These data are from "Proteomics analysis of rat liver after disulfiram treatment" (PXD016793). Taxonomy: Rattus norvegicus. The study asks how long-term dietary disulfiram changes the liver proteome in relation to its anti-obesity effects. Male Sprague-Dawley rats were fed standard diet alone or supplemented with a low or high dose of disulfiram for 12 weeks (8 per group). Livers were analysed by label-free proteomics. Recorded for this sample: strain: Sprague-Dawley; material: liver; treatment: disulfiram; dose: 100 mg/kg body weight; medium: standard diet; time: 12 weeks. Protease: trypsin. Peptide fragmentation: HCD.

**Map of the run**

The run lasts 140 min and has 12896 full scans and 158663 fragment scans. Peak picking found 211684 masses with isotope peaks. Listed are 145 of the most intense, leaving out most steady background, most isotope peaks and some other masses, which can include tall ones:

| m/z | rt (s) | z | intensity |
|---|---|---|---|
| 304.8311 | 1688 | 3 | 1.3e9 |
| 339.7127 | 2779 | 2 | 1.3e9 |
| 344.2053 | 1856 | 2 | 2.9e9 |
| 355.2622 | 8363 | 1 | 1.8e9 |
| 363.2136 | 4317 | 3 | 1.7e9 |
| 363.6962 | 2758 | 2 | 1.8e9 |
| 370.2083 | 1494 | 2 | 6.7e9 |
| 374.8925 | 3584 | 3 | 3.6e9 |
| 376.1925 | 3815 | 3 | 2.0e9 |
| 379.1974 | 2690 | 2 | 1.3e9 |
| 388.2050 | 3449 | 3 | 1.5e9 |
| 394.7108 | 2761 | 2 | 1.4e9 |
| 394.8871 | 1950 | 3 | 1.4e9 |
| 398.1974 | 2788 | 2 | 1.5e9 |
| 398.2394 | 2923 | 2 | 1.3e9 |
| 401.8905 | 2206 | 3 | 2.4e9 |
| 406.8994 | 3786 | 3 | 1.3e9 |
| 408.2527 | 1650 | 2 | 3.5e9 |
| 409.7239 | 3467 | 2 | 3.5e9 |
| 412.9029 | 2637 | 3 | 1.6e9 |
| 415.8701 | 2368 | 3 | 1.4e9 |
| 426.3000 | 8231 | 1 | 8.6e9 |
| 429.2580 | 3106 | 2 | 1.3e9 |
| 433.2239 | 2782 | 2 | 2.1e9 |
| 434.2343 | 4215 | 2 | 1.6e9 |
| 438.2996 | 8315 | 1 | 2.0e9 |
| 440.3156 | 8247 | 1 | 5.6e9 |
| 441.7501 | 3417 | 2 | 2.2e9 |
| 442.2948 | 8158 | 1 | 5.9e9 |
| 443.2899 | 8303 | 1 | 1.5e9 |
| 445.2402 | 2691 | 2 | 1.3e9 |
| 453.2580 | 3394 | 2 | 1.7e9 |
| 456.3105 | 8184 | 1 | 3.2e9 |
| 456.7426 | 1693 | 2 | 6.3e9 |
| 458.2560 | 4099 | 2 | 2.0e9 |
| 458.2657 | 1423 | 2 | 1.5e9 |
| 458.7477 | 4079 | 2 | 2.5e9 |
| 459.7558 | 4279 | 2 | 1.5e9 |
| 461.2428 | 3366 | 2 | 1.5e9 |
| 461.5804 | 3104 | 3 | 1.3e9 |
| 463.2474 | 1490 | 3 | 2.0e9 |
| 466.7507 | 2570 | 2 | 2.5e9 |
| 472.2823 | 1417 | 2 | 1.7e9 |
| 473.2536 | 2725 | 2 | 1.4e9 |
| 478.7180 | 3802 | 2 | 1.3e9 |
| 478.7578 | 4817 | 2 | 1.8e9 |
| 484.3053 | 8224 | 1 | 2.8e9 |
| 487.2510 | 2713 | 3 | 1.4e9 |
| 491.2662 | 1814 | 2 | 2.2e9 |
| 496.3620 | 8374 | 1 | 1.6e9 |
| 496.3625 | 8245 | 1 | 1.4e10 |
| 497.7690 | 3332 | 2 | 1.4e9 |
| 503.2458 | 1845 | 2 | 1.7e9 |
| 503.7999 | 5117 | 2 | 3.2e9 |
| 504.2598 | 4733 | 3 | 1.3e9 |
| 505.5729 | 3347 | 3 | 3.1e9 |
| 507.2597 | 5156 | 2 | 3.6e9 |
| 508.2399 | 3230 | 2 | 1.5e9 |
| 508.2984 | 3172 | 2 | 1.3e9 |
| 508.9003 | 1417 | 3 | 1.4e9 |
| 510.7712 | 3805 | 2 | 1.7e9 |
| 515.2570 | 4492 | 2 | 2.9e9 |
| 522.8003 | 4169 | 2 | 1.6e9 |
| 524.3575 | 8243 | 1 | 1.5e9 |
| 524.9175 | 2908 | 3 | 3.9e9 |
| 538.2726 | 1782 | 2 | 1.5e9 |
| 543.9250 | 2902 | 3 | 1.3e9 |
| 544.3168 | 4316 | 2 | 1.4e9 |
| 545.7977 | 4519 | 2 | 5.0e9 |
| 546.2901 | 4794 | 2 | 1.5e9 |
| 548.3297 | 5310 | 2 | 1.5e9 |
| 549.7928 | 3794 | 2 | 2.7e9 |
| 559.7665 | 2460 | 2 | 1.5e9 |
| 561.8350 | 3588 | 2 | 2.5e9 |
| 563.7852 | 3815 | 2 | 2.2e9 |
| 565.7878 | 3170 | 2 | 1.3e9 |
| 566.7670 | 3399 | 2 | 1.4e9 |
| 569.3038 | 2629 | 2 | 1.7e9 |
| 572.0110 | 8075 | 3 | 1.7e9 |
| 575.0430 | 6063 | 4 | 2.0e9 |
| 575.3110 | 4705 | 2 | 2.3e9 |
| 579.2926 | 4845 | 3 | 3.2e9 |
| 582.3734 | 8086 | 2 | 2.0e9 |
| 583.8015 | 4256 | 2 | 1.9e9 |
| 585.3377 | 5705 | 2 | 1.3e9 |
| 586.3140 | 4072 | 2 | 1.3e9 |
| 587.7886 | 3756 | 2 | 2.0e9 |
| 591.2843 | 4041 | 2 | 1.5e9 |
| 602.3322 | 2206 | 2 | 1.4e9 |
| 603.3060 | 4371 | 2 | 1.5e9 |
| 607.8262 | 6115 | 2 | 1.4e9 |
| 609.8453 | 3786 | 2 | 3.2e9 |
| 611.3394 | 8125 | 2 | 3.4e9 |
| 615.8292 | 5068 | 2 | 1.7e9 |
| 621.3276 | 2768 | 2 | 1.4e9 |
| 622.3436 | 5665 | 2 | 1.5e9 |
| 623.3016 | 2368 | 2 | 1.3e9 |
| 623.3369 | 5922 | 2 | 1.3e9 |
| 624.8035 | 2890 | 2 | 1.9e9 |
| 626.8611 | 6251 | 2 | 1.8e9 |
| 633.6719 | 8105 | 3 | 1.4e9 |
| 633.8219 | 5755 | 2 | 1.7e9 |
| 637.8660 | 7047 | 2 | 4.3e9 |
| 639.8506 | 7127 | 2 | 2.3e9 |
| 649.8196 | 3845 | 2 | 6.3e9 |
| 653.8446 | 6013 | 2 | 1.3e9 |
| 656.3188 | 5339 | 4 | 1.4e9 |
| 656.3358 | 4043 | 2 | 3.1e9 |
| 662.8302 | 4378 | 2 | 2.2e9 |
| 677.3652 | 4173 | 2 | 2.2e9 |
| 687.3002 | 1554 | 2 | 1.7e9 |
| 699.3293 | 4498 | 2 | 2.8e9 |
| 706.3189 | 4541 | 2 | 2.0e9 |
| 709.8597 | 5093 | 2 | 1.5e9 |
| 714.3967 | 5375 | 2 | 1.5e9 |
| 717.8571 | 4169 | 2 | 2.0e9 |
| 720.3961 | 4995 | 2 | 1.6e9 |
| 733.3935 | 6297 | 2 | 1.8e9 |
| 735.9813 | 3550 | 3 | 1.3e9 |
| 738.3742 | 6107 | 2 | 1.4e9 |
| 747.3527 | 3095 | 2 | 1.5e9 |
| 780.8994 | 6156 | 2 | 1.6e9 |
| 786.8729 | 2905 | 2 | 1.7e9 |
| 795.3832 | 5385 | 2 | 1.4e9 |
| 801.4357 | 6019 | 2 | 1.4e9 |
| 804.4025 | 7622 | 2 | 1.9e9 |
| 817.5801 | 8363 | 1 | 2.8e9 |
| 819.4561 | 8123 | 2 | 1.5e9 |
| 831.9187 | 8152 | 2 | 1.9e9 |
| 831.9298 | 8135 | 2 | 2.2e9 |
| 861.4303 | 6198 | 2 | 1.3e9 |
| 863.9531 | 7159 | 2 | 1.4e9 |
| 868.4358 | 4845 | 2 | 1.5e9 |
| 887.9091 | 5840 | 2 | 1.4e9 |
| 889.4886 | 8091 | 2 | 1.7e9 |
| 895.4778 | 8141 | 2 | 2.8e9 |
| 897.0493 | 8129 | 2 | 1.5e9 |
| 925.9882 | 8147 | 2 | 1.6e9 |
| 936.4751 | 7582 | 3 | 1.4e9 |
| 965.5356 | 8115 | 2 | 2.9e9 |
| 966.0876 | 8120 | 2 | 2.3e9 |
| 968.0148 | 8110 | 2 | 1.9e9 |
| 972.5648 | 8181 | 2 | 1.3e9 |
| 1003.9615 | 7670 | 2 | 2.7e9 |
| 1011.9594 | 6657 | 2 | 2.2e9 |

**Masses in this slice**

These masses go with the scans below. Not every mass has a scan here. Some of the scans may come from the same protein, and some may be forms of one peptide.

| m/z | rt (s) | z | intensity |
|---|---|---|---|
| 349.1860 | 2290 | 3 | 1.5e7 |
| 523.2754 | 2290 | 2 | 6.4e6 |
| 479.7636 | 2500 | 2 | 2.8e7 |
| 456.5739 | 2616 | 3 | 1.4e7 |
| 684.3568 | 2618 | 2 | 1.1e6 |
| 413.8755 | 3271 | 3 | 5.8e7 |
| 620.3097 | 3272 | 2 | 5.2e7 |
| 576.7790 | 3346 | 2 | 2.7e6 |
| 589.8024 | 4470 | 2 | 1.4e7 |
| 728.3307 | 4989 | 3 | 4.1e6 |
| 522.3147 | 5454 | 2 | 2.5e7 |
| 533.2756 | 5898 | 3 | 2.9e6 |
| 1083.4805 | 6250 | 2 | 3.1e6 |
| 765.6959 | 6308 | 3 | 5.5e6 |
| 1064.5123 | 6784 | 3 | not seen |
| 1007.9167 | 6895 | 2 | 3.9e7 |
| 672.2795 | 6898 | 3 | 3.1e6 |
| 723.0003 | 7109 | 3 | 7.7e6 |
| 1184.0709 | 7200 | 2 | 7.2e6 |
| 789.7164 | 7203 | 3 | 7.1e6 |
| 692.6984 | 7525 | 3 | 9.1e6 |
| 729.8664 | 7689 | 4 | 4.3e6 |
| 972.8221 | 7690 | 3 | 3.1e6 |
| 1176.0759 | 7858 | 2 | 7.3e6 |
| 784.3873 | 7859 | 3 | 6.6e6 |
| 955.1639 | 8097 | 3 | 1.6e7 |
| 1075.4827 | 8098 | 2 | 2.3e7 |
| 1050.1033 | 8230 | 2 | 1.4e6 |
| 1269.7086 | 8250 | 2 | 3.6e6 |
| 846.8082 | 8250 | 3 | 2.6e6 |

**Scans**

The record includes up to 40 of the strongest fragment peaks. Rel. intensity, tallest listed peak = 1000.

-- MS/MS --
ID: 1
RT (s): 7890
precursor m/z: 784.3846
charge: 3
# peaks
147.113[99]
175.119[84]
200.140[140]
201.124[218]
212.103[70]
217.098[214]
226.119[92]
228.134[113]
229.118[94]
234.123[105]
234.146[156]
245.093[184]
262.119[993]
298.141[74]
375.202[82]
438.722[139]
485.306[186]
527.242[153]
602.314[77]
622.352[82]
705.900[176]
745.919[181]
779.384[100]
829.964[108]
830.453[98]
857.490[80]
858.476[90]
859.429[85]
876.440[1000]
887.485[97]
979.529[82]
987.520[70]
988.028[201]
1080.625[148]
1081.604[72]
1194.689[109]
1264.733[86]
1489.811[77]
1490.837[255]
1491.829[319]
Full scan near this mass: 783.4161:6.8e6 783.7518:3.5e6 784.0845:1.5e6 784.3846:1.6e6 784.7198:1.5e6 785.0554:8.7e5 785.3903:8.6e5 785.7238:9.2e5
Matched peaks:
175.119 y1 +R
779.384 y6
876.440 y7 +P
438.722 y7(2+)
229.118 b2 +DI
859.429 y7-NH3
527.242 b5-H2O
201.124 a2
Possible sequences:
1) DINTTPIC[Carbamidomethyl]SSLSSVPPTFQMR - about even
From: Cytochrome P450 2C13, male-specific (Cyp2c13, P20814), if the peptide is right

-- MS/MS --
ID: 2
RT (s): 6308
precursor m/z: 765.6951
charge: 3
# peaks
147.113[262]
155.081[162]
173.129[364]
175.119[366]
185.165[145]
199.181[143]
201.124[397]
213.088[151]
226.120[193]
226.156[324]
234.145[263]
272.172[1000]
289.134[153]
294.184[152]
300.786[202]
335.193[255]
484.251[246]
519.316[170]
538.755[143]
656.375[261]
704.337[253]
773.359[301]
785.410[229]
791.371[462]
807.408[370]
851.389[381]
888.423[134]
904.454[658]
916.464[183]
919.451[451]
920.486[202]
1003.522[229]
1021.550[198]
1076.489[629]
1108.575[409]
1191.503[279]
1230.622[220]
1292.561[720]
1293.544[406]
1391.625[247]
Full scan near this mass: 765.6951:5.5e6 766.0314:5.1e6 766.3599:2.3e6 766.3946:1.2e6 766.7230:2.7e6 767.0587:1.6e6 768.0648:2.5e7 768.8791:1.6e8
Matched peaks:
147.113 y1 +K
234.145 y2 +S
335.193 y3 +T
519.316 y5 +AL
656.375 y6 +H
785.410 y7 +E
916.464 y8 +M
1076.489 y9 +C[Carbamidomethyl]
538.755 y9(2+)
1191.503 y10 +D
1292.561 y11 +T
1391.625 y12 +V
289.134 b2 +KC[Carbamidomethyl]
704.337 b6
791.371 b7 +S
904.454 b8 +L
1003.522 b9 +V
773.359 b7-H2O
173.129 int(LS-CO)
201.124 int(LS)
Possible sequences:
1) KC[Carbamidomethyl]STNLSLVTDC[Carbamidomethyl]MEHALTSK - almost certain
From: 17-beta-hydroxysteroid dehydrogenase type 6 (Hsd17b6, O54753)
Likely co-fragmented peptide: AADHVEDLPGALSTLSDLHAHK/3 at m/z 766.39, with y7 807.408, b8 851.389, y9 1021.550, y10 1108.575

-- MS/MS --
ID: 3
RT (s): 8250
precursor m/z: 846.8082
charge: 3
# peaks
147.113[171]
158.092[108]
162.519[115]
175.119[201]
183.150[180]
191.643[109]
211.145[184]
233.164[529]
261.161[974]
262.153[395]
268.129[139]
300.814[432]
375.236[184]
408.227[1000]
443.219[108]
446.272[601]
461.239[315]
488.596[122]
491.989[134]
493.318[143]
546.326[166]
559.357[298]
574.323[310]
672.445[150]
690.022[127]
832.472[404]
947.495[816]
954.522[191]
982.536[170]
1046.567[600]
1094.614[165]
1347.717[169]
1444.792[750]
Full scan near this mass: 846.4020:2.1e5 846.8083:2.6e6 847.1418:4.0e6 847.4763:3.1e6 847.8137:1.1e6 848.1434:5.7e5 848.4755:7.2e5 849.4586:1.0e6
Matched peaks:
175.119 y1 +R
262.153 y2 +S
375.236 y3 +I
446.272 y4 +A
559.357 y5 +L
672.445 y6 +L
832.472 y7 +C[Carbamidomethyl]
947.495 y8 +D
1046.567 y9 +V
1347.717 y12 +TSL
1444.792 y13 +P
261.161 b2 +LF
408.227 b3 +F
1094.614 b9
158.092 y1-NH3
233.164 a2
183.150 int(IP-CO)
211.145 int(IP)
461.239 int(PLSY)
574.323 int(PLSYL)
Possible sequences:
1) LFFIPLSYLPTSLVDC[Carbamidomethyl]LLAISR - almost certain
From: 17-beta-hydroxysteroid dehydrogenase type 6 (Hsd17b6, O54753)

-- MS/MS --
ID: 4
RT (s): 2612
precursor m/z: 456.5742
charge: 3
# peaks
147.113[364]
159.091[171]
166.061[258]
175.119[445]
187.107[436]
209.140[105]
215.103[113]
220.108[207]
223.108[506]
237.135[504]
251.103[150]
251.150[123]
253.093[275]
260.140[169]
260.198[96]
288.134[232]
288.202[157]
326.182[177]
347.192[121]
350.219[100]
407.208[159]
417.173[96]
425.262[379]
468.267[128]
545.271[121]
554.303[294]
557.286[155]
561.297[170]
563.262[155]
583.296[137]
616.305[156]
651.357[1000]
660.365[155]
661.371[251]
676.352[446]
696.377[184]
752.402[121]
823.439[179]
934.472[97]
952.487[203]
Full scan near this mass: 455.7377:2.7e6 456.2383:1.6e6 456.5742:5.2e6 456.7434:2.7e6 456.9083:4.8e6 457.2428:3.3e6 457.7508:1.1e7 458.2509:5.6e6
Matched peaks:
175.119 y1 +R
288.202 y2 +I
425.262 y3 +H
554.303 y4 +E
651.357 y5 +P
326.182 y5(2+)
752.402 y6 +T
823.439 y7 +A
952.487 y8 +E
545.271 b4
616.305 b5 +A
934.472 y8-H2O
417.173 int(TWE)
159.091 Imm-W
Possible sequences:
1) KTWEATPEHIR - almost certain
From: 17-beta-hydroxysteroid dehydrogenase type 6 (Hsd17b6, O54753)

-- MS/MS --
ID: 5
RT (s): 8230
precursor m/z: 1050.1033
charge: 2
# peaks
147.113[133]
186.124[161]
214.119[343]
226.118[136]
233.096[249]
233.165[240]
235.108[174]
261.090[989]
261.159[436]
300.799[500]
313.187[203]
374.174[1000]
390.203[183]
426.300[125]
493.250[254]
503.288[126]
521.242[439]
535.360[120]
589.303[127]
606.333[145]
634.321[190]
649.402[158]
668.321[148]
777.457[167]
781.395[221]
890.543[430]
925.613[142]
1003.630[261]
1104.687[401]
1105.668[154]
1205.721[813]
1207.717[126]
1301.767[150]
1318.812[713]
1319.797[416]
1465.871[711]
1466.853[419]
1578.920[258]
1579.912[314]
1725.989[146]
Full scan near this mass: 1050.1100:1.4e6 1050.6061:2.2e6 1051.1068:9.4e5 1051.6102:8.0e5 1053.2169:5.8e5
Matched peaks:
147.113 y1 +K
535.360 y4 +FKL
649.402 y5 +N
777.457 y6 +Q
890.543 y7 +L
1003.630 y8 +I
1104.687 y9 +T
1205.721 y10 +T
1318.812 y11 +L
1465.871 y12 +F
261.090 b2 +ME
374.174 b3 +L
521.242 b4 +F
634.321 b5 +L
781.395 b6 +F
233.096 a2
493.250 a4
606.333 a5
233.165 int(LF-CO)
261.159 int(LF)
390.203 int(ELF)
503.288 int(ELFL)
Possible sequences:
1) MELFLFLTTILQNFKLK - almost certain
From: Cytochrome P450 2C13, male-specific (Cyp2c13, P20814) (or a close relative)

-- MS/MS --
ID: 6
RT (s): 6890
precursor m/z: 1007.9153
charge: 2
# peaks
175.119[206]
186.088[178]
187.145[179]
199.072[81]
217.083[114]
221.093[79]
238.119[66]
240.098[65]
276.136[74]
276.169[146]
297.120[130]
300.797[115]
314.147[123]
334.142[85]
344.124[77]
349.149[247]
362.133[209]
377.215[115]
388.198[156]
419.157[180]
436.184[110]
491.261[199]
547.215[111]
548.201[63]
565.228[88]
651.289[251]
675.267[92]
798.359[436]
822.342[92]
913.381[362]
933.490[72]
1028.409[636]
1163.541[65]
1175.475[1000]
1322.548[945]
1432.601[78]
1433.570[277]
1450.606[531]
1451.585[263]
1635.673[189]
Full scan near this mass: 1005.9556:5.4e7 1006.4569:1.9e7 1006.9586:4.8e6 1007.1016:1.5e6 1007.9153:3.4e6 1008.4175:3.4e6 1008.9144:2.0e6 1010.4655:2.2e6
Matched peaks:
175.119 y1 +R
276.169 y2 +T
377.215 y3 +T
491.261 y4 +N
651.289 y5 +C[Carbamidomethyl]
798.359 y6 +F
913.381 y7 +D
1028.409 y8 +D
1175.475 y9 +F
1322.548 y10 +F
1450.606 y11 +Q
1635.673 y13 +GQ
217.083 b2 +ES
565.228 b5 +YGQ
1432.601 y11-H2O
1433.570 y11-NH3
199.072 b2-H2O
362.133 b3-H2O
419.157 b4-H2O
547.215 b5-H2O
548.201 b5-NH3
675.267 b6-H2O
822.342 b7-H2O
186.088 int(GQ)
221.093 int(YG)
276.136 int(QF)
314.147 int(GQQ)
349.149 int(YGQ)
436.184 int(SYGQ)
Possible sequences:
1) ESYGQQFFDDFC[Carbamidomethyl]NTTR - almost certain
From: 17-beta-hydroxysteroid dehydrogenase type 6 (Hsd17b6, O54753)

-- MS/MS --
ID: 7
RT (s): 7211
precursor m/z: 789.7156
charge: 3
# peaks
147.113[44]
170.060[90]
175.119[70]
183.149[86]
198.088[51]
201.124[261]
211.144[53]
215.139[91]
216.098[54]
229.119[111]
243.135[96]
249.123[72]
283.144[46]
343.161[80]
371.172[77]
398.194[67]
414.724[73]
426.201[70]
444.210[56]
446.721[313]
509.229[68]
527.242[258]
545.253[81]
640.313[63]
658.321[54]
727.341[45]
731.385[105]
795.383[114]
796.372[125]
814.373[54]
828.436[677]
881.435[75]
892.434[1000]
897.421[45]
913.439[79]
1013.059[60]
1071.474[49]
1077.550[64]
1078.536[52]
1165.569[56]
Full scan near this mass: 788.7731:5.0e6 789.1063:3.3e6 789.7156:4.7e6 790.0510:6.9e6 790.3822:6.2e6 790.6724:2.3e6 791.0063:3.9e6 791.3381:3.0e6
Matched peaks:
175.119 y1 +R
795.383 y6
398.194 y6(2+)
892.434 y7 +P
446.721 y7(2+)
1078.536 y9 +SV
1165.569 y10 +S
229.119 b2 +DI
343.161 b3 +N
444.210 b4 +T
545.253 b5 +T
731.385 y6-CH4SO
828.436 y7-CH4SO
414.724 y7-CH4SO(2+)
426.201 b4-H2O
527.242 b5-H2O
897.421 b8-H2O
1071.474 b10-H2O
201.124 a2
183.149 int(PI-CO)
198.088 int(NT-H2O)
211.144 int(PI)
216.098 int(NT)
249.123 int(TF)
371.172 int(PIC[Carbamidomethyl])
658.321 int(PIC[Carbamidomethyl]SSL)
Possible sequences:
1) DINTTPIC[Carbamidomethyl]SSLSSVPPTFQM[Oxidation]R - highly likely
From: Cytochrome P450 2C13, male-specific (Cyp2c13, P20814)

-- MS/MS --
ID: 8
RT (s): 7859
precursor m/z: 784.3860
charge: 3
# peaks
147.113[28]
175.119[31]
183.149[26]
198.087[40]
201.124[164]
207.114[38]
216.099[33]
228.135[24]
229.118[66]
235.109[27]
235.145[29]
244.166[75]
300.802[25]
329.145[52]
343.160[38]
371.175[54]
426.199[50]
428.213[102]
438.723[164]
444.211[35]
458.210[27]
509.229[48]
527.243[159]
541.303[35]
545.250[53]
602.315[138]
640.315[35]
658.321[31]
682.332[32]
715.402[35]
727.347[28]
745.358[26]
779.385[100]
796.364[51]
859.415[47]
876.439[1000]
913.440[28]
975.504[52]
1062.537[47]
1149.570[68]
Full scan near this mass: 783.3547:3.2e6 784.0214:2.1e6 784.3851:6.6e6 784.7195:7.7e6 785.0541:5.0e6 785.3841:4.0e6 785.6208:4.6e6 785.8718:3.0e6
Compared with scan 7, this peptide measures about 15.99 Da lighter. The peaks in common include scan 7's b2, b3, b4, b5 and y1. Moved by the same mass, divided by the ion's charge: scan 7's y6 to 779.385, y7 to 876.439, y7(2+) to 438.723, y9 to 1062.537, y10 to 1149.570.
Matched peaks:
175.119 y1 +R
682.332 y5
779.385 y6 +P
876.439 y7 +P
438.723 y7(2+)
975.504 y8 +V
1062.537 y9 +S
1149.570 y10 +S
229.118 b2 +DI
343.160 b3 +N
444.211 b4 +T
545.250 b5 +T
859.415 y7-NH3
426.199 b4-H2O
527.243 b5-H2O
201.124 a2
198.087 int(NT-H2O)
216.099 int(NT)
228.135 int(IN)
371.175 int(PIC[Carbamidomethyl])
658.321 int(PIC[Carbamidomethyl]SSL)
Possible sequences:
1) DINTTPIC[Carbamidomethyl]SSLSSVPPTFQMR - almost certain
From: Cytochrome P450 2C13, male-specific (Cyp2c13, P20814)

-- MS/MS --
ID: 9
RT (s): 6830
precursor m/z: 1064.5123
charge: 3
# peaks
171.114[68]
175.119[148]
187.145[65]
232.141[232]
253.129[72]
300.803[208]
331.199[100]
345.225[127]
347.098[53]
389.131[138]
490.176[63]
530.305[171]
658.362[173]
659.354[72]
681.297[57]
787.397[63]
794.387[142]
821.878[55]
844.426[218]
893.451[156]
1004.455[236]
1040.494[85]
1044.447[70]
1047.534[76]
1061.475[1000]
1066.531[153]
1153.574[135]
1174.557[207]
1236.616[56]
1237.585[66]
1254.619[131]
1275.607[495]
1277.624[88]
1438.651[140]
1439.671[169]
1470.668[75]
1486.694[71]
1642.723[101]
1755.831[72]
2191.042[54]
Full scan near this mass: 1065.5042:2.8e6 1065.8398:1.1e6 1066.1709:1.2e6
Matched peaks: nothing assigned
Possible sequences: unknown

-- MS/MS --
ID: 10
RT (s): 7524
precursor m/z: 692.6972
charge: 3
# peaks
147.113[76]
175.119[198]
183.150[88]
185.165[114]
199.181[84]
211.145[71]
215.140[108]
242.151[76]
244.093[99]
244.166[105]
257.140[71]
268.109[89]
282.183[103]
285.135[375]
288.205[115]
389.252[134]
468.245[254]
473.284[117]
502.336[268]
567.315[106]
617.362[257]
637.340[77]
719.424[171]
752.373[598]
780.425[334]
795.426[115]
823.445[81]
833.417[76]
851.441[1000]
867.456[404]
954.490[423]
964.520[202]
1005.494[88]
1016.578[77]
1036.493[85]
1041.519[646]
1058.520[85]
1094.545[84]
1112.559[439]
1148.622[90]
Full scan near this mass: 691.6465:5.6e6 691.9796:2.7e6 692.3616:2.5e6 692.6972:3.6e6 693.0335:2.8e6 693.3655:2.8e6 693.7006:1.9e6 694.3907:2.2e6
Matched peaks:
175.119 y1 +R
288.205 y2 +I
389.252 y3 +T
502.336 y4 +L
617.362 y5 +D
780.425 y6 +Y
867.456 y7 +S
954.490 y8 +S
1041.519 y9 +S
1112.559 y10 +A
285.135 b2 +FH
637.340 b6
752.373 b7 +D
851.441 b8 +V
964.520 b9 +L
1094.545 y10-H2O
257.140 a2
823.445 a8
183.150 int(PL-CO)
211.145 int(PL)
215.140 int(LT)
282.183 int(PLA)
468.245 int(PLAAD)
567.315 int(PLAADV)
Possible sequences:
1) FHPLAADVLASSSYDLTIR - almost certain
From: Coronin-7 (Coro7, O35828)

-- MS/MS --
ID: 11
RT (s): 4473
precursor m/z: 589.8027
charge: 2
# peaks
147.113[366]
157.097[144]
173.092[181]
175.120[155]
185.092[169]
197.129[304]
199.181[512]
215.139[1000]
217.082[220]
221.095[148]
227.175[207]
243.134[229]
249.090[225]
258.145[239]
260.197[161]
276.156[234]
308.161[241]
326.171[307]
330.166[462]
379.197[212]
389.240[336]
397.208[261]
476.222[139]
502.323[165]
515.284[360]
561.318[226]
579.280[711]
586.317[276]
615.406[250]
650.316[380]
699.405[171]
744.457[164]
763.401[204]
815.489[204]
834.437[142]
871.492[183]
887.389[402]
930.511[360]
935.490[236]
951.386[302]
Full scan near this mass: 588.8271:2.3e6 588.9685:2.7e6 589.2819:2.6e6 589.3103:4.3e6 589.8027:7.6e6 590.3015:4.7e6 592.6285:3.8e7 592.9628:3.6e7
Matched peaks:
147.113 y1 +K
276.156 y2 +E
389.240 y3 +I
502.323 y4 +I
615.406 y5 +L
744.457 y6 +E
815.489 y7 +A
930.511 y8 +D
249.090 b2 +M[Oxidation]T
258.145 y2-H2O
185.092 b2-CH4SO
221.095 a2
Possible sequences:
1) M[Oxidation]TDAELIIEK - almost certain
From: 17-beta-hydroxysteroid dehydrogenase type 6 (Hsd17b6, O54753)
Likely co-fragmented peptide: EITALAPSTM[Oxidation]K/2 at m/z 589.31, with b2 243.134, y5 579.280, y6 650.316, y7 763.401, y8 834.437, y9 935.490

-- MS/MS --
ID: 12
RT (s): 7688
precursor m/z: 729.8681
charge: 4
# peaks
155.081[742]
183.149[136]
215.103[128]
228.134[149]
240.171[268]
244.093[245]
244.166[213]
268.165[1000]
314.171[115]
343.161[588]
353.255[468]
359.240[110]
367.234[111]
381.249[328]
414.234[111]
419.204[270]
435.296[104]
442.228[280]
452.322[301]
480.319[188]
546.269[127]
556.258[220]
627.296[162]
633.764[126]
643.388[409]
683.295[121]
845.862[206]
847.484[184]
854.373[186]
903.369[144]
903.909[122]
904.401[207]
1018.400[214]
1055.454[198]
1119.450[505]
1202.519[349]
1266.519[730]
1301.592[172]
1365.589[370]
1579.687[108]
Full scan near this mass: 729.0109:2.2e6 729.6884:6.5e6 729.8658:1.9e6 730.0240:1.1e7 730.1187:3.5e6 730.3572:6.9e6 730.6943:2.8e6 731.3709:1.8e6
Matched peaks:
359.240 y3 +LAR
643.388 y6 +GNL
847.484 y8 +GF
Possible sequences:
1) [Gln->pyro-Glu]-QVVSHLHDKYVFITGC[Carbamidomethyl]DSGFGNLLAR - about even
From: 17-beta-hydroxysteroid dehydrogenase type 6 (Hsd17b6, O54753), if the peptide is right

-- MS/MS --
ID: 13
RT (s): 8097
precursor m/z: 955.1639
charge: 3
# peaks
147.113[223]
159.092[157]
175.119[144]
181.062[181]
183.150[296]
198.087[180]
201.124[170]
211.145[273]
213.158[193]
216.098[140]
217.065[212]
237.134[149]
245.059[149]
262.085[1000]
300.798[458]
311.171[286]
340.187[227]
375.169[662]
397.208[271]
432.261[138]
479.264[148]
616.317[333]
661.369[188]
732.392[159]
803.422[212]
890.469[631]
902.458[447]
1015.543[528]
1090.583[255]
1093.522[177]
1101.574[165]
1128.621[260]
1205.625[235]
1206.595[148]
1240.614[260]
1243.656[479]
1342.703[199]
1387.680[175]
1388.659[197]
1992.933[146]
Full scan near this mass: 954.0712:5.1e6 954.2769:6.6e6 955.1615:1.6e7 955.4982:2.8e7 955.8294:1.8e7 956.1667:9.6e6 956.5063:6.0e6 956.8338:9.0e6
Matched peaks:
147.113 y1 +K
432.261 y3 +WV
661.369 y5 +TQ
732.392 y6 +A
890.469 y8 +SA
1090.583 y10 +SI
1205.625 y11 +D
902.458 b8
1015.543 b9 +I
1128.621 b10 +L
1243.656 b11 +D
1342.703 b12 +V
159.092 Imm-W
Possible sequences:
1) TSDRLETVILDVTNTDSISAATQWVK - highly likely
From: 17-beta-hydroxysteroid dehydrogenase type 6 (Hsd17b6, O54753)

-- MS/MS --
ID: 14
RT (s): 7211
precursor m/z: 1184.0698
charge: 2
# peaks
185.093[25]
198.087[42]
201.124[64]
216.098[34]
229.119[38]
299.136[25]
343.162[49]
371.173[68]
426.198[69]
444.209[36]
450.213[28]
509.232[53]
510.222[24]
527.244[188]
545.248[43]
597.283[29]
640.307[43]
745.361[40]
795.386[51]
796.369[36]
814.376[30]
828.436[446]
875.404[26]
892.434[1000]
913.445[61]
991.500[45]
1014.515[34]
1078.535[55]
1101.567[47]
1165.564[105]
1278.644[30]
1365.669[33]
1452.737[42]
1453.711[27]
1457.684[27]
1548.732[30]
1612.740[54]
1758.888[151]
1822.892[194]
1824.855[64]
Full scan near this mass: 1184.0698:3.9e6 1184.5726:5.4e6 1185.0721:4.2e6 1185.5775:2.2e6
Same neutral mass as scan 7, at another charge and at about the same time. Recurring here: that scan's b2, b3, b4, b5, y6, y7, y9 and y10.
Matched peaks:
450.213 y3 +QM[Oxidation]R
597.283 y4 +F
795.386 y6 +PT
892.434 y7 +P
991.500 y8 +V
1078.535 y9 +S
1165.564 y10 +S
1278.644 y11 +L
1365.669 y12 +S
1452.737 y13 +S
1612.740 y14 +C[Carbamidomethyl]
1822.892 y16 +PI
229.119 b2 +DI
343.162 b3 +N
444.209 b4 +T
545.248 b5 +T
828.436 y7-CH4SO
875.404 y7-NH3
1101.567 y10-CH4SO
1758.888 y16-CH4SO
426.198 b4-H2O
527.244 b5-H2O
1457.684 b14-H2O
201.124 a2
198.087 int(NT-H2O)
216.098 int(NT)
371.173 int(PIC[Carbamidomethyl])
Possible sequences:
1) DINTTPIC[Carbamidomethyl]SSLSSVPPTFQM[Oxidation]R - almost certain
From: Cytochrome P450 2C13, male-specific (Cyp2c13, P20814)

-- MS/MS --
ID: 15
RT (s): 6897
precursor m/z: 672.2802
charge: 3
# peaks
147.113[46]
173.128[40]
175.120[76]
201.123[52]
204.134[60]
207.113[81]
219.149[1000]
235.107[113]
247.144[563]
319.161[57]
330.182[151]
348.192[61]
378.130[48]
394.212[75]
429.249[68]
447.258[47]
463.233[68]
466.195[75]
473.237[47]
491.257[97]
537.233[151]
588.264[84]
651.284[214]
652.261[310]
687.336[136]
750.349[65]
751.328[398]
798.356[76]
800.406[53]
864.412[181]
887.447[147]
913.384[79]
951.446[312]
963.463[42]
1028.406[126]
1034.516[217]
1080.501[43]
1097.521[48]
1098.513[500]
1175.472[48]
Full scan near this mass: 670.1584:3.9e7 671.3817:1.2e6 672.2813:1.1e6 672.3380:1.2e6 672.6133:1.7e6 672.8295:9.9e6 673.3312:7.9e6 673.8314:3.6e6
Same neutral mass as scan 6, in a different charge state and at about the same time. The peaks in common include that scan's y1, y4, y5, y6, y7, y8 and y9.
Matched peaks:
175.120 y1 +R
491.257 y4 +NTT
651.284 y5 +C[Carbamidomethyl]
798.356 y6 +F
913.384 y7 +D
1028.406 y8 +D
1175.472 y9 +F
Possible sequences:
1) ESYGQQFFDDFC[Carbamidomethyl]NTTR - highly likely
From: 17-beta-hydroxysteroid dehydrogenase type 6 (Hsd17b6, O54753)

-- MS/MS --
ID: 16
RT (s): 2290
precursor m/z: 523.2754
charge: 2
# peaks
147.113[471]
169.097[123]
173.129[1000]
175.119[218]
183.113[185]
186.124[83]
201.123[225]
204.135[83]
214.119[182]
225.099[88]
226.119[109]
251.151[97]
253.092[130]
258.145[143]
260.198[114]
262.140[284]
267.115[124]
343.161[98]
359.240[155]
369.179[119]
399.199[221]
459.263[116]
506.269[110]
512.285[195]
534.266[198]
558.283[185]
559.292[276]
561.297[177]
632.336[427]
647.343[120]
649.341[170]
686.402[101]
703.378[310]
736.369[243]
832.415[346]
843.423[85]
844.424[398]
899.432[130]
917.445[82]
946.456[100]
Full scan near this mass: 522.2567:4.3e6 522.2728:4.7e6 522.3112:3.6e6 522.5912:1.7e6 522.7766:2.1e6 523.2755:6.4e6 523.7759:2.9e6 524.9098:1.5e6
Matched peaks:
147.113 y1 +K
262.140 y2 +D
399.199 y3 +H
512.285 y4 +L
649.341 y5 +H
736.369 y6 +S
534.266 b5
647.343 b6 +L
899.432 b8 +HD
183.113 a2
506.269 a5
Possible sequences:
1) [Gln->pyro-Glu]-QVVSHLHDK - almost certain
From: 17-beta-hydroxysteroid dehydrogenase type 6 (Hsd17b6, O54753)

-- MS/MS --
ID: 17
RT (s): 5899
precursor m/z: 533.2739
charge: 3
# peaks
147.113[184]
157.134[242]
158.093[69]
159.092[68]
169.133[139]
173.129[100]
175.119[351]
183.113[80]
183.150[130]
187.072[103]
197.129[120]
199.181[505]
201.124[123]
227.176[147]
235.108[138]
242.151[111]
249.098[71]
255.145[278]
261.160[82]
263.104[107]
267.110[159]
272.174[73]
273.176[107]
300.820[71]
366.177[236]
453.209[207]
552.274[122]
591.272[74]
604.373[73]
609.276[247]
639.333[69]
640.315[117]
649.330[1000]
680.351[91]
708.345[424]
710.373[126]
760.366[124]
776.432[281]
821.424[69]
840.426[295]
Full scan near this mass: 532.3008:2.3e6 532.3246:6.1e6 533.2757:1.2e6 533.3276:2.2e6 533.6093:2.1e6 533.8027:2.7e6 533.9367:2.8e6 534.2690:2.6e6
Matched peaks:
175.119 y1 +R
453.209 y3 +YD
552.274 y4 +V
649.330 y5 +P
267.110 b2 +EH
366.177 b3 +V
609.276 b5 +WG
708.345 b6 +V
821.424 b7 +L
158.093 y1-NH3
760.366 y6-NH3
249.098 b2-H2O
591.272 b5-H2O
680.351 a6
169.133 int(PV-CO)
197.129 int(PV)
242.151 int(LQ)
159.092 Imm-W
Possible sequences:
1) EHVWGVLQPVYDR - almost certain
From: Nudix hydrolase 8 (Nudt8, A0ABK0LSJ3)

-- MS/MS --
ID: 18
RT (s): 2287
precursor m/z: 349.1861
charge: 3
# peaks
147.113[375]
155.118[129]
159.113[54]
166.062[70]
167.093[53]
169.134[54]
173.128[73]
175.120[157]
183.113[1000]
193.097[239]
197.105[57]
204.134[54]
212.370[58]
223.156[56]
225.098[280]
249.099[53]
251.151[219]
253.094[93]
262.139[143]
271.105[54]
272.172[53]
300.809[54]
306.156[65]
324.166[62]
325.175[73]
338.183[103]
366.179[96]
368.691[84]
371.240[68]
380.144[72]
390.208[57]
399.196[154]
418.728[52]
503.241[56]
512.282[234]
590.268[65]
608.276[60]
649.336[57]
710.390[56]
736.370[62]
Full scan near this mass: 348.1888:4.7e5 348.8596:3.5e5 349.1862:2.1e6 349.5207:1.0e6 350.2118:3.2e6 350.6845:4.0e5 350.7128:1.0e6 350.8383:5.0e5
Same neutral mass as scan 16, at another charge and at about the same time. Recurring here: that scan's y1, y2, y3, y4, y5 and y6.
Matched peaks:
147.113 y1 +K
262.139 y2 +D
399.196 y3 +H
512.282 y4 +L
649.336 y5 +H
325.175 y5(2+)
736.370 y6 +S
368.691 y6(2+)
193.097 b2-H2O
183.113 a2
197.105 int(SH-CO)
223.156 int(HL-CO)
225.098 int(SH)
251.151 int(HL)
253.094 int(HD)
306.156 int(VSH-H2O)
324.166 int(VSH)
338.183 int(SHL)
366.179 int(LHD)
Possible sequences:
1) [Gln->pyro-Glu]-QVVSHLHDK - almost certain
From: 17-beta-hydroxysteroid dehydrogenase type 6 (Hsd17b6, O54753)

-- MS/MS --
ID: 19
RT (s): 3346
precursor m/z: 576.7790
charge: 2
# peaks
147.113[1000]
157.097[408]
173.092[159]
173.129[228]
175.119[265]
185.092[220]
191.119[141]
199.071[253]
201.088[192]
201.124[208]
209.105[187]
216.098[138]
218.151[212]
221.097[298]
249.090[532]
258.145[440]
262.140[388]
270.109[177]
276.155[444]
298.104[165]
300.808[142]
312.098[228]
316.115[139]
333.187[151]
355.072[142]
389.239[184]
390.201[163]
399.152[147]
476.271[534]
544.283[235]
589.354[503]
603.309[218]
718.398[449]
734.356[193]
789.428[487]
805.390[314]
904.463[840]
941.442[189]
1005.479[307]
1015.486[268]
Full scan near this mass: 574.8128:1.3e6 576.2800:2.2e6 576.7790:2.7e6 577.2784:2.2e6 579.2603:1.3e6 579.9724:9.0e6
Matched peaks:
147.113 y1 +K
276.155 y2 +E
389.239 y3 +I
476.271 y4 +S
589.354 y5 +L
718.398 y6 +E
789.428 y7 +A
904.463 y8 +D
249.090 b2 +M[Oxidation]T
258.145 y2-H2O
185.092 b2-CH4SO
221.097 a2
173.092 int(AE-CO)
173.129 int(LS-CO)
201.088 int(AE)
201.124 int(LS)
298.104 int(DAE-H2O)
316.115 int(DAE)
Possible sequences:
1) M[Oxidation]TDAELSIEK - almost certain
From: a variant or close relative of 17-beta-hydroxysteroid dehydrogenase type 6 (Hsd17b6, O54753)

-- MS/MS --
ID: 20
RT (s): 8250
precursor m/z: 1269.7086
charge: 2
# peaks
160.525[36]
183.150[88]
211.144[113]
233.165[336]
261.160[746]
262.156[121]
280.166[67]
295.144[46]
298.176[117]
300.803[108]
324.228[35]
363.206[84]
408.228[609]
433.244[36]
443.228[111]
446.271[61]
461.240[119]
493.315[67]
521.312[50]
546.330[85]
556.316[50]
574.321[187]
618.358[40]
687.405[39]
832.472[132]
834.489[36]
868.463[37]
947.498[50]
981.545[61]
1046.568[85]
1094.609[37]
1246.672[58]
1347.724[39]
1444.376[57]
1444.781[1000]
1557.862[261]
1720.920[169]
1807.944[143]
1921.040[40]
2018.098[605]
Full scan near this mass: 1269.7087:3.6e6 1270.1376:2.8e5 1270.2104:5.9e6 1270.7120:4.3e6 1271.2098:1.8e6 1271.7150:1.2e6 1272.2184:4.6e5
The same neutral mass as scan 3, in a different charge state and at about the same time. The peaks in common include that scan's b2, b3, y4, y7, y8, y9, y12 and y13.
Matched peaks:
446.271 y4
832.472 y7 +C[Carbamidomethyl]LL
947.498 y8 +D
1046.568 y9 +V
1246.672 y11 +SL
1347.724 y12 +T
1444.781 y13 +P
1557.862 y14 +L
1720.920 y15 +Y
1807.944 y16 +S
1921.040 y17 +L
2018.098 y18 +P
261.160 b2 +LF
408.228 b3 +F
521.312 b4 +I
618.358 b5 +P
981.545 b8 +LSY
233.165 a2
493.315 a4
183.150 int(IP-CO)
211.144 int(IP)
280.166 int(PLS-H2O)
295.144 int(FF)
298.176 int(PLS)
324.228 int(IPL)
461.240 int(PLSY)
574.321 int(PLSYL)
Possible sequences:
1) LFFIPLSYLPTSLVDC[Carbamidomethyl]LLAISR - almost certain
From: 17-beta-hydroxysteroid dehydrogenase type 6 (Hsd17b6, O54753)

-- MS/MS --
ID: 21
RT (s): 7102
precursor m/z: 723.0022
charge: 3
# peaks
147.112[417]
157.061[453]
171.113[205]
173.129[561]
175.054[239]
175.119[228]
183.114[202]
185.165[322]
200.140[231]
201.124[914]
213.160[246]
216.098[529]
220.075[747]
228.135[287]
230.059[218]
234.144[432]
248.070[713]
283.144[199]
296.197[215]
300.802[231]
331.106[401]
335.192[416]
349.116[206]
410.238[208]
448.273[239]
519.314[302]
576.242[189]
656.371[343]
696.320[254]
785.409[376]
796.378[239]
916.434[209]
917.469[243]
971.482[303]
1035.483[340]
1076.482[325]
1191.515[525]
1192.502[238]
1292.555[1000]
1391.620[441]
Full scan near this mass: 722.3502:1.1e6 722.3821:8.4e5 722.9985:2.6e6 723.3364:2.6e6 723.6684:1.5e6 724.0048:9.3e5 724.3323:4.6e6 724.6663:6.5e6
Relative to scan 2, the neutral mass is about 128.08 Da lighter. Shared peaks include that scan's y3, y5, y6, y7, y9, y10, y11 and y12.
Matched peaks:
147.112 y1 +K
234.144 y2 +S
335.192 y3 +T
448.273 y4 +L
519.314 y5 +A
656.371 y6 +H
785.409 y7 +E
1076.482 y9 +C[Carbamidomethyl]M
1191.515 y10 +D
1292.555 y11 +T
1391.620 y12 +V
696.320 y12(2+)
796.378 y14(2+) +SL
248.070 b2 +C[Carbamidomethyl]S
349.116 b3 +T
576.242 b5 +NL
230.059 b2-H2O
331.106 b3-H2O
220.075 a2
173.129 int(LS-CO)
183.114 int(LS-H2O)
185.165 int(LV-CO)
200.140 int(NL-CO)
201.124 int(LS)
213.160 int(LV)
216.098 int(TN)
228.135 int(NL)
Possible sequences:
1) C[Carbamidomethyl]STNLSLVTDC[Carbamidomethyl]MEHALTSK - almost certain
From: 17-beta-hydroxysteroid dehydrogenase type 6 (Hsd17b6, O54753)

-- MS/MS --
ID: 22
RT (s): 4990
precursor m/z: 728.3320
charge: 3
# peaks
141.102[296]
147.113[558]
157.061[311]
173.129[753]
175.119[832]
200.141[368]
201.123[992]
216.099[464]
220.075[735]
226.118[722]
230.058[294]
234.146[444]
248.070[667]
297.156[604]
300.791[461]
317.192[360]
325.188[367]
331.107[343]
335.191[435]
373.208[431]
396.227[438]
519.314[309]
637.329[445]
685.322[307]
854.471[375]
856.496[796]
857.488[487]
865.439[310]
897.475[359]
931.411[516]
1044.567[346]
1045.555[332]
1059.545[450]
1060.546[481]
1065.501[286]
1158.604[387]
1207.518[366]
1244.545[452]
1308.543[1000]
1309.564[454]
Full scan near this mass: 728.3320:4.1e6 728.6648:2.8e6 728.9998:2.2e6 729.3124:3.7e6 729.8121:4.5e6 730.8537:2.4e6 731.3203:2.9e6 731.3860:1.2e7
Against scan 21, this peptide measures about 15.99 Da heavier. The peaks in common include that scan's b2, y1, y2, y3 and y5. Moved by the same mass: that scan's y10 to 1207.518, y11 to 1308.543.
Matched peaks:
147.113 y1 +K
234.146 y2 +S
335.191 y3 +T
519.314 y5 +AL
1207.518 y10
1308.543 y11 +T
248.070 b2 +C[Carbamidomethyl]S
230.058 b2-H2O
331.107 b3-H2O
220.075 a2
373.208 int(ALTS)
Possible sequences:
1) C[Carbamidomethyl]STNLSLVTDC[Carbamidomethyl]M[Oxidation]EHALTSK - highly likely
From: 17-beta-hydroxysteroid dehydrogenase type 6 (Hsd17b6, O54753)

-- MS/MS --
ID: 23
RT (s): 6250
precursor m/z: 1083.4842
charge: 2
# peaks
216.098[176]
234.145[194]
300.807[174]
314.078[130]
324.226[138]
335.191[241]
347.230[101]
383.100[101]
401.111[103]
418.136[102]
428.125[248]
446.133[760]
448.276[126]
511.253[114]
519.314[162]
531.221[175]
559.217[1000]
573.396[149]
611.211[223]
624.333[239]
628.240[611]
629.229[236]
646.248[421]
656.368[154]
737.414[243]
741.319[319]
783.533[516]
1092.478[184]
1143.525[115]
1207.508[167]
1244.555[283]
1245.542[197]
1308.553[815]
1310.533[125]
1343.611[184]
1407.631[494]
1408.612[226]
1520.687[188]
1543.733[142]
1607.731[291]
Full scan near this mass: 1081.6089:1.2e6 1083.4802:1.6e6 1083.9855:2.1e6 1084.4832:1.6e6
Relative to scan 22, this peptide measures about 17.02 Da lighter. Recurring here: scan 22's y2, y3, y5, y10 and y11.
Matched peaks:
234.145 y2 +SK
335.191 y3 +T
448.276 y4 +L
519.314 y5 +A
656.368 y6 +H
1092.478 y9 +C[Carbamidomethyl]M[Oxidation]E
1207.508 y10 +D
1308.553 y11 +T
1407.631 y12 +V
1520.687 y13 +L
1607.731 y14 +S
446.133 b4
559.217 b5 +L
646.248 b6 +S
1244.555 y11-CH4SO
1543.733 y14-CH4SO
314.078 b3-H2O
428.125 b4-H2O
628.240 b6-H2O
629.229 b6-NH3
741.319 b7-H2O
418.136 a4
531.221 a5
216.098 int(TN)
Possible sequences:
1) C[Pyro-carbamidomethyl]STNLSLVTDC[Carbamidomethyl]M[Oxidation]EHALTSK - more likely than not
From: 17-beta-hydroxysteroid dehydrogenase type 6 (Hsd17b6, O54753), if the peptide is right

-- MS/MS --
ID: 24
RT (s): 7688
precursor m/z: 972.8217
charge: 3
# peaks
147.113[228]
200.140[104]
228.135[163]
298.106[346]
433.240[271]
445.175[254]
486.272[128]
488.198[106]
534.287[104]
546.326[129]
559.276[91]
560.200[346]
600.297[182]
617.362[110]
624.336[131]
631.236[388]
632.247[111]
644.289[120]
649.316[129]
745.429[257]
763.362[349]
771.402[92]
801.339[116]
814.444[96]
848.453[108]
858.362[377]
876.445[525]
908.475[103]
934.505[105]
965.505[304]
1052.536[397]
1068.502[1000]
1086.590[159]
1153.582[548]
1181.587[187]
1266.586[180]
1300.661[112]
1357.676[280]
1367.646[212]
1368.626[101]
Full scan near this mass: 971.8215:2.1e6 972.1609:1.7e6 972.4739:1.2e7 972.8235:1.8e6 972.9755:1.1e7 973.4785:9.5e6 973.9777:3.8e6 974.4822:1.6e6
Matched peaks:
934.505 y9
1266.586 y12 +GC[Carbamidomethyl]D
1367.646 y13 +T
Possible sequences:
1) [Gln->pyro-Glu]-QVVSHLHDKYVFITGC[Carbamidomethyl]DSGFGNLLAR - about even
From: 17-beta-hydroxysteroid dehydrogenase type 6 (Hsd17b6, O54753), if the peptide is right

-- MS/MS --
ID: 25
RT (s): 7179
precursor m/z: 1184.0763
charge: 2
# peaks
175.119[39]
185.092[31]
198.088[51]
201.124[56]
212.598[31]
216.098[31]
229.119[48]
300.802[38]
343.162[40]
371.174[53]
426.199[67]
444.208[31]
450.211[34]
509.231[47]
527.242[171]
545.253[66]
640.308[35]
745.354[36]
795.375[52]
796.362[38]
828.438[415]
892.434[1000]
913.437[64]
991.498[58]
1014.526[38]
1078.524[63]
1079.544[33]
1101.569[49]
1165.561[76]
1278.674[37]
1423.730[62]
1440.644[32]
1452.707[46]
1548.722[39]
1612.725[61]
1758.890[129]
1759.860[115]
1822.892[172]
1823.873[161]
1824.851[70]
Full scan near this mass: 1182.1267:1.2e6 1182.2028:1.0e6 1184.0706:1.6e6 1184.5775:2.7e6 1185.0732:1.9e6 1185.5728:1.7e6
The same precursor as scan 14. Recurring here: that scan's y6, y7, y8, y9, y10, y13, y14 and y16.
Matched peaks:
175.119 y1 +R
450.211 y3 +QM[Oxidation]
795.375 y6 +PTF
892.434 y7 +P
991.498 y8 +V
1078.524 y9 +S
1165.561 y10 +S
1278.674 y11 +L
1452.707 y13 +SS
1612.725 y14 +C[Carbamidomethyl]
1822.892 y16 +PI
229.119 b2 +DI
343.162 b3 +N
444.208 b4 +T
545.253 b5 +T
828.438 y7-CH4SO
1101.569 y10-CH4SO
426.199 b4-H2O
527.242 b5-H2O
201.124 a2
198.088 int(NT-H2O)
216.098 int(NT)
371.174 int(PIC[Carbamidomethyl])
Possible sequences:
1) DINTTPIC[Carbamidomethyl]SSLSSVPPTFQM[Oxidation]R - almost certain
From: Cytochrome P450 2C13, male-specific (Cyp2c13, P20814)

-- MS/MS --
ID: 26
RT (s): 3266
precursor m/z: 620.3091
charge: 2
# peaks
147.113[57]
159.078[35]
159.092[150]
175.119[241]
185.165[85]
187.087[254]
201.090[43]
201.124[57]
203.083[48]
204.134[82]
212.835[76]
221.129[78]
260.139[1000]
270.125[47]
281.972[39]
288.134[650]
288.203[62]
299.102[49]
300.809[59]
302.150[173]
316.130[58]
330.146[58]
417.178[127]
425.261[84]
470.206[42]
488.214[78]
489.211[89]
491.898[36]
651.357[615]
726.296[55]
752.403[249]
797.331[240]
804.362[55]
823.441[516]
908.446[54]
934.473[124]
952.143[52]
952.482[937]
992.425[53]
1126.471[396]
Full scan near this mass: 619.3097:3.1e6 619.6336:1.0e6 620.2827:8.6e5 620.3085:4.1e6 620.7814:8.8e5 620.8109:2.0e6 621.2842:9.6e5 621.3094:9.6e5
Against scan 4, this peptide measures about 128.10 Da lighter. The peaks in common include scan 4's y1, y2, y3, y5, y6, y7 and y8. Shifted by that mass: that scan's b4 to 417.178 (b3 here), b5 to 488.214 (b4 here).
Matched peaks:
175.119 y1 +R
288.203 y2 +I
425.261 y3 +H
651.357 y5 +PE
752.403 y6 +T
823.441 y7 +A
952.482 y8 +E
288.134 b2 +TW
417.178 b3 +E
488.214 b4 +A
934.473 y8-H2O
270.125 b2-H2O
470.206 b4-H2O
260.139 a2
316.130 int(WE)
159.092 Imm-W
Possible sequences:
1) TWEATPEHIR - almost certain
From: 17-beta-hydroxysteroid dehydrogenase type 6 (Hsd17b6, O54753)

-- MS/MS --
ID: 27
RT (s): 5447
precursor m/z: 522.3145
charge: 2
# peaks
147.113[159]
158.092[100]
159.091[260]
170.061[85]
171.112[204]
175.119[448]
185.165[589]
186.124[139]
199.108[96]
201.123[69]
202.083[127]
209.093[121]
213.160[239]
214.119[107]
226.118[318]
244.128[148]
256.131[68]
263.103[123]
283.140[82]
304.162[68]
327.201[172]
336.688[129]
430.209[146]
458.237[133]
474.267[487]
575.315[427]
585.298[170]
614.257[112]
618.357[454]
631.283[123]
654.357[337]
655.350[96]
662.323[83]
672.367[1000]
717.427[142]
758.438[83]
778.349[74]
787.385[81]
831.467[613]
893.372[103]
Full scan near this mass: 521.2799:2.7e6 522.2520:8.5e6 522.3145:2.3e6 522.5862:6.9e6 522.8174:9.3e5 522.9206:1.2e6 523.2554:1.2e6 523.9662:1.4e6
Matched peaks:
175.119 y1 +R
618.357 y6
717.427 y7 +V
831.467 y8 +N
213.160 b2 +IV
327.201 b3 +N
158.092 y1-NH3
185.165 a2
Possible sequences:
1) IVNVSSVLGR - highly likely
From: 17-beta-hydroxysteroid dehydrogenase type 6 (Hsd17b6, O54753)
Likely co-fragmented peptide: DKWSNFDPTGLER/3 at m/z 522.25, with b2 244.128, y2 304.162, b3 430.209, y4 474.267, y5 575.315, b5 631.283, y6 672.367, b6 778.349, b7 893.372

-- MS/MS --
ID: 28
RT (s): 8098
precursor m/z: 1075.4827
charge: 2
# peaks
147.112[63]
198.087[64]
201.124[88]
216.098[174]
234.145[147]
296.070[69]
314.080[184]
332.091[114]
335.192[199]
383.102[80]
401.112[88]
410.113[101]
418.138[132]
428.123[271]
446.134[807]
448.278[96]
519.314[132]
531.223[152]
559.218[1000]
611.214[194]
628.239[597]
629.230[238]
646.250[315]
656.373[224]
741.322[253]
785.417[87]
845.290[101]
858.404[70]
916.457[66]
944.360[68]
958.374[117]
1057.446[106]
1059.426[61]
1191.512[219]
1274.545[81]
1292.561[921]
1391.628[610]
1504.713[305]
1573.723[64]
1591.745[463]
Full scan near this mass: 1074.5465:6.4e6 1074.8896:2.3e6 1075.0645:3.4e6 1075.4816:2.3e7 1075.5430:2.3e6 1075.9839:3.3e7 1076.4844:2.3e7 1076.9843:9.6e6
Against scan 21, the neutral mass is about 17.03 Da lighter. Shared peaks include that scan's y3, y4, y5, y6, y7, y10, y11 and y12. Shifted by that mass: that scan's b3 to 332.091, b5 to 559.218.
Matched peaks:
147.112 y1 +K
234.145 y2 +S
335.192 y3 +T
448.278 y4 +L
519.314 y5 +A
656.373 y6 +H
785.417 y7 +E
916.457 y8 +M
1191.512 y10 +DC[Carbamidomethyl]
1292.561 y11 +T
1391.628 y12 +V
1504.713 y13 +L
1591.745 y14 +S
332.091 b3 +C[Pyro-carbamidomethyl]ST
446.134 b4 +N
559.218 b5 +L
646.250 b6 +S
858.404 b8 +LV
1274.545 y11-H2O
1573.723 y14-H2O
314.080 b3-H2O
428.123 b4-H2O
628.239 b6-H2O
629.230 b6-NH3
741.322 b7-H2O
1057.446 b10-NH3
418.138 a4
531.223 a5
198.087 int(TN-H2O)
201.124 int(LS)
216.098 int(TN)
Possible sequences:
1) C[Pyro-carbamidomethyl]STNLSLVTDC[Carbamidomethyl]MEHALTSK - more likely than not
From: 17-beta-hydroxysteroid dehydrogenase type 6 (Hsd17b6, O54753), if the peptide is right

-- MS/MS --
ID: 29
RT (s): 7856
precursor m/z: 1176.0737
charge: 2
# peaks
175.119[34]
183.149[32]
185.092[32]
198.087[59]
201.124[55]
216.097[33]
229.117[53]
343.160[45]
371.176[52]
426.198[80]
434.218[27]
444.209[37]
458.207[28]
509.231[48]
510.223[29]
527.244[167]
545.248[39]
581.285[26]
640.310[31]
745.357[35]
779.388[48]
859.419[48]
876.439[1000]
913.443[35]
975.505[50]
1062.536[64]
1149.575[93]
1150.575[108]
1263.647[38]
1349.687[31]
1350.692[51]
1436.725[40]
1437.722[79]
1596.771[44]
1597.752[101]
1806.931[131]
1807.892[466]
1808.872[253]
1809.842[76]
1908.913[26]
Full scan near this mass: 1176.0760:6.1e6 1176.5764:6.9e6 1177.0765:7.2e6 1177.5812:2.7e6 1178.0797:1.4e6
The same neutral mass as scan 8, in a different charge state and at about the same time. Shared peaks include that scan's b3, b4, y1, y6, y7, y8, y9 and y10.
Matched peaks:
175.119 y1 +R
434.218 y3 +QM
581.285 y4 +F
779.388 y6 +PT
876.439 y7 +P
975.505 y8 +V
1062.536 y9 +S
1149.575 y10 +S
1349.687 y12 +SL
1436.725 y13 +S
1596.771 y14 +C[Carbamidomethyl]
229.117 b2 +DI
343.160 b3 +N
444.209 b4 +T
859.419 y7-NH3
426.198 b4-H2O
527.244 b5-H2O
201.124 a2
198.087 int(NT-H2O)
216.097 int(NT)
371.176 int(PIC[Carbamidomethyl])
458.207 int(PIC[Carbamidomethyl]S)
1150.575 y10 isotope
Possible sequences:
1) DINTTPIC[Carbamidomethyl]SSLSSVPPTFQMR - almost certain
From: Cytochrome P450 2C13, male-specific (Cyp2c13, P20814)

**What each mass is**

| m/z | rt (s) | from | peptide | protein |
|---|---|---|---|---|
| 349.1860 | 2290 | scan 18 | [Gln->pyro-Glu]-QVVSHLHDK | Hsd17b6 |
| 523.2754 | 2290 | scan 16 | [Gln->pyro-Glu]-QVVSHLHDK | Hsd17b6 |
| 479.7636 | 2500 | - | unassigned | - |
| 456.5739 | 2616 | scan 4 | KTWEATPEHIR | Hsd17b6 |
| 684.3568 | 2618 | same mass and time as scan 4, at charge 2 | KTWEATPEHIR | Hsd17b6 |
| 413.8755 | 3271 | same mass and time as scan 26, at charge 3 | TWEATPEHIR | Hsd17b6 |
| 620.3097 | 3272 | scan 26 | TWEATPEHIR | Hsd17b6 |
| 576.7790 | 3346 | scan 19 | M[Oxidation]TDAELSIEK | a variant or close relative of Hsd17b6 |
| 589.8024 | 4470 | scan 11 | M[Oxidation]TDAELIIEK | Hsd17b6 |
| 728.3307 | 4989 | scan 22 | C[Carbamidomethyl]STNLSLVTDC[Carbamidomethyl]M[Oxidation]EHALTSK | Hsd17b6 |
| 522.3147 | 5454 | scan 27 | IVNVSSVLGR | Hsd17b6 |
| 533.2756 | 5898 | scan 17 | EHVWGVLQPVYDR | Nudt8 |
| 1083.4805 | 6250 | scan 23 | C[Pyro-carbamidomethyl]STNLSLVTDC[Carbamidomethyl]M[Oxidation]EHALTSK (uncertain) | Hsd17b6, if the peptide is right |
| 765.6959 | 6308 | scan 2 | KC[Carbamidomethyl]STNLSLVTDC[Carbamidomethyl]MEHALTSK | Hsd17b6 |
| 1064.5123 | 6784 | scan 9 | unassigned | - |
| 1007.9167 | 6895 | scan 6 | ESYGQQFFDDFC[Carbamidomethyl]NTTR | Hsd17b6 |
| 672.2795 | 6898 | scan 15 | ESYGQQFFDDFC[Carbamidomethyl]NTTR | Hsd17b6 |
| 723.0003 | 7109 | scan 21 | C[Carbamidomethyl]STNLSLVTDC[Carbamidomethyl]MEHALTSK | Hsd17b6 |
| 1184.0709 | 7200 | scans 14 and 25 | DINTTPIC[Carbamidomethyl]SSLSSVPPTFQM[Oxidation]R | Cyp2c13 |
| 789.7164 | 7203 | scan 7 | DINTTPIC[Carbamidomethyl]SSLSSVPPTFQM[Oxidation]R | Cyp2c13 |
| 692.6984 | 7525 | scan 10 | FHPLAADVLASSSYDLTIR | Coro7 |
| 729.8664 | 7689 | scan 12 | [Gln->pyro-Glu]-QVVSHLHDKYVFITGC[Carbamidomethyl]DSGFGNLLAR (uncertain) | Hsd17b6, if the peptide is right |
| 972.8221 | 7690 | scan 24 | [Gln->pyro-Glu]-QVVSHLHDKYVFITGC[Carbamidomethyl]DSGFGNLLAR (uncertain) | Hsd17b6, if the peptide is right |
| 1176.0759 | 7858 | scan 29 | DINTTPIC[Carbamidomethyl]SSLSSVPPTFQMR | Cyp2c13 |
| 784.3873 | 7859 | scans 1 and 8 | DINTTPIC[Carbamidomethyl]SSLSSVPPTFQMR | Cyp2c13 |
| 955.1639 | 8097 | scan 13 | TSDRLETVILDVTNTDSISAATQWVK | Hsd17b6 |
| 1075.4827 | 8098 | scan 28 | C[Pyro-carbamidomethyl]STNLSLVTDC[Carbamidomethyl]MEHALTSK (uncertain) | Hsd17b6, if the peptide is right |
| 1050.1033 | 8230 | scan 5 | MELFLFLTTILQNFKLK | Cyp2c13 (or a close relative) |
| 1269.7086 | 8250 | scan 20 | LFFIPLSYLPTSLVDC[Carbamidomethyl]LLAISR | Hsd17b6 |
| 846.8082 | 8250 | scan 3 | LFFIPLSYLPTSLVDC[Carbamidomethyl]LLAISR | Hsd17b6 |

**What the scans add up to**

- Scans 2, 3, 4, 6, 11, 13, 15, 16, 18, 19, 20, 21, 22, 26 and 27: 11 peptides of 17-beta-hydroxysteroid dehydrogenase type 6 (Hsd17b6, O54753) or of its close relatives. Scans 12, 23, 24 and 28 may belong here too.
- Scans 5, 7, 8, 14, 25 and 29: 2 peptides of Cytochrome P450 2C13, male-specific (Cyp2c13, P20814). These scans cover residues 443-459 and 466-486 of its 490 residues. 1 of the peptides could also come from a close relative. Scan 1 may belong here too.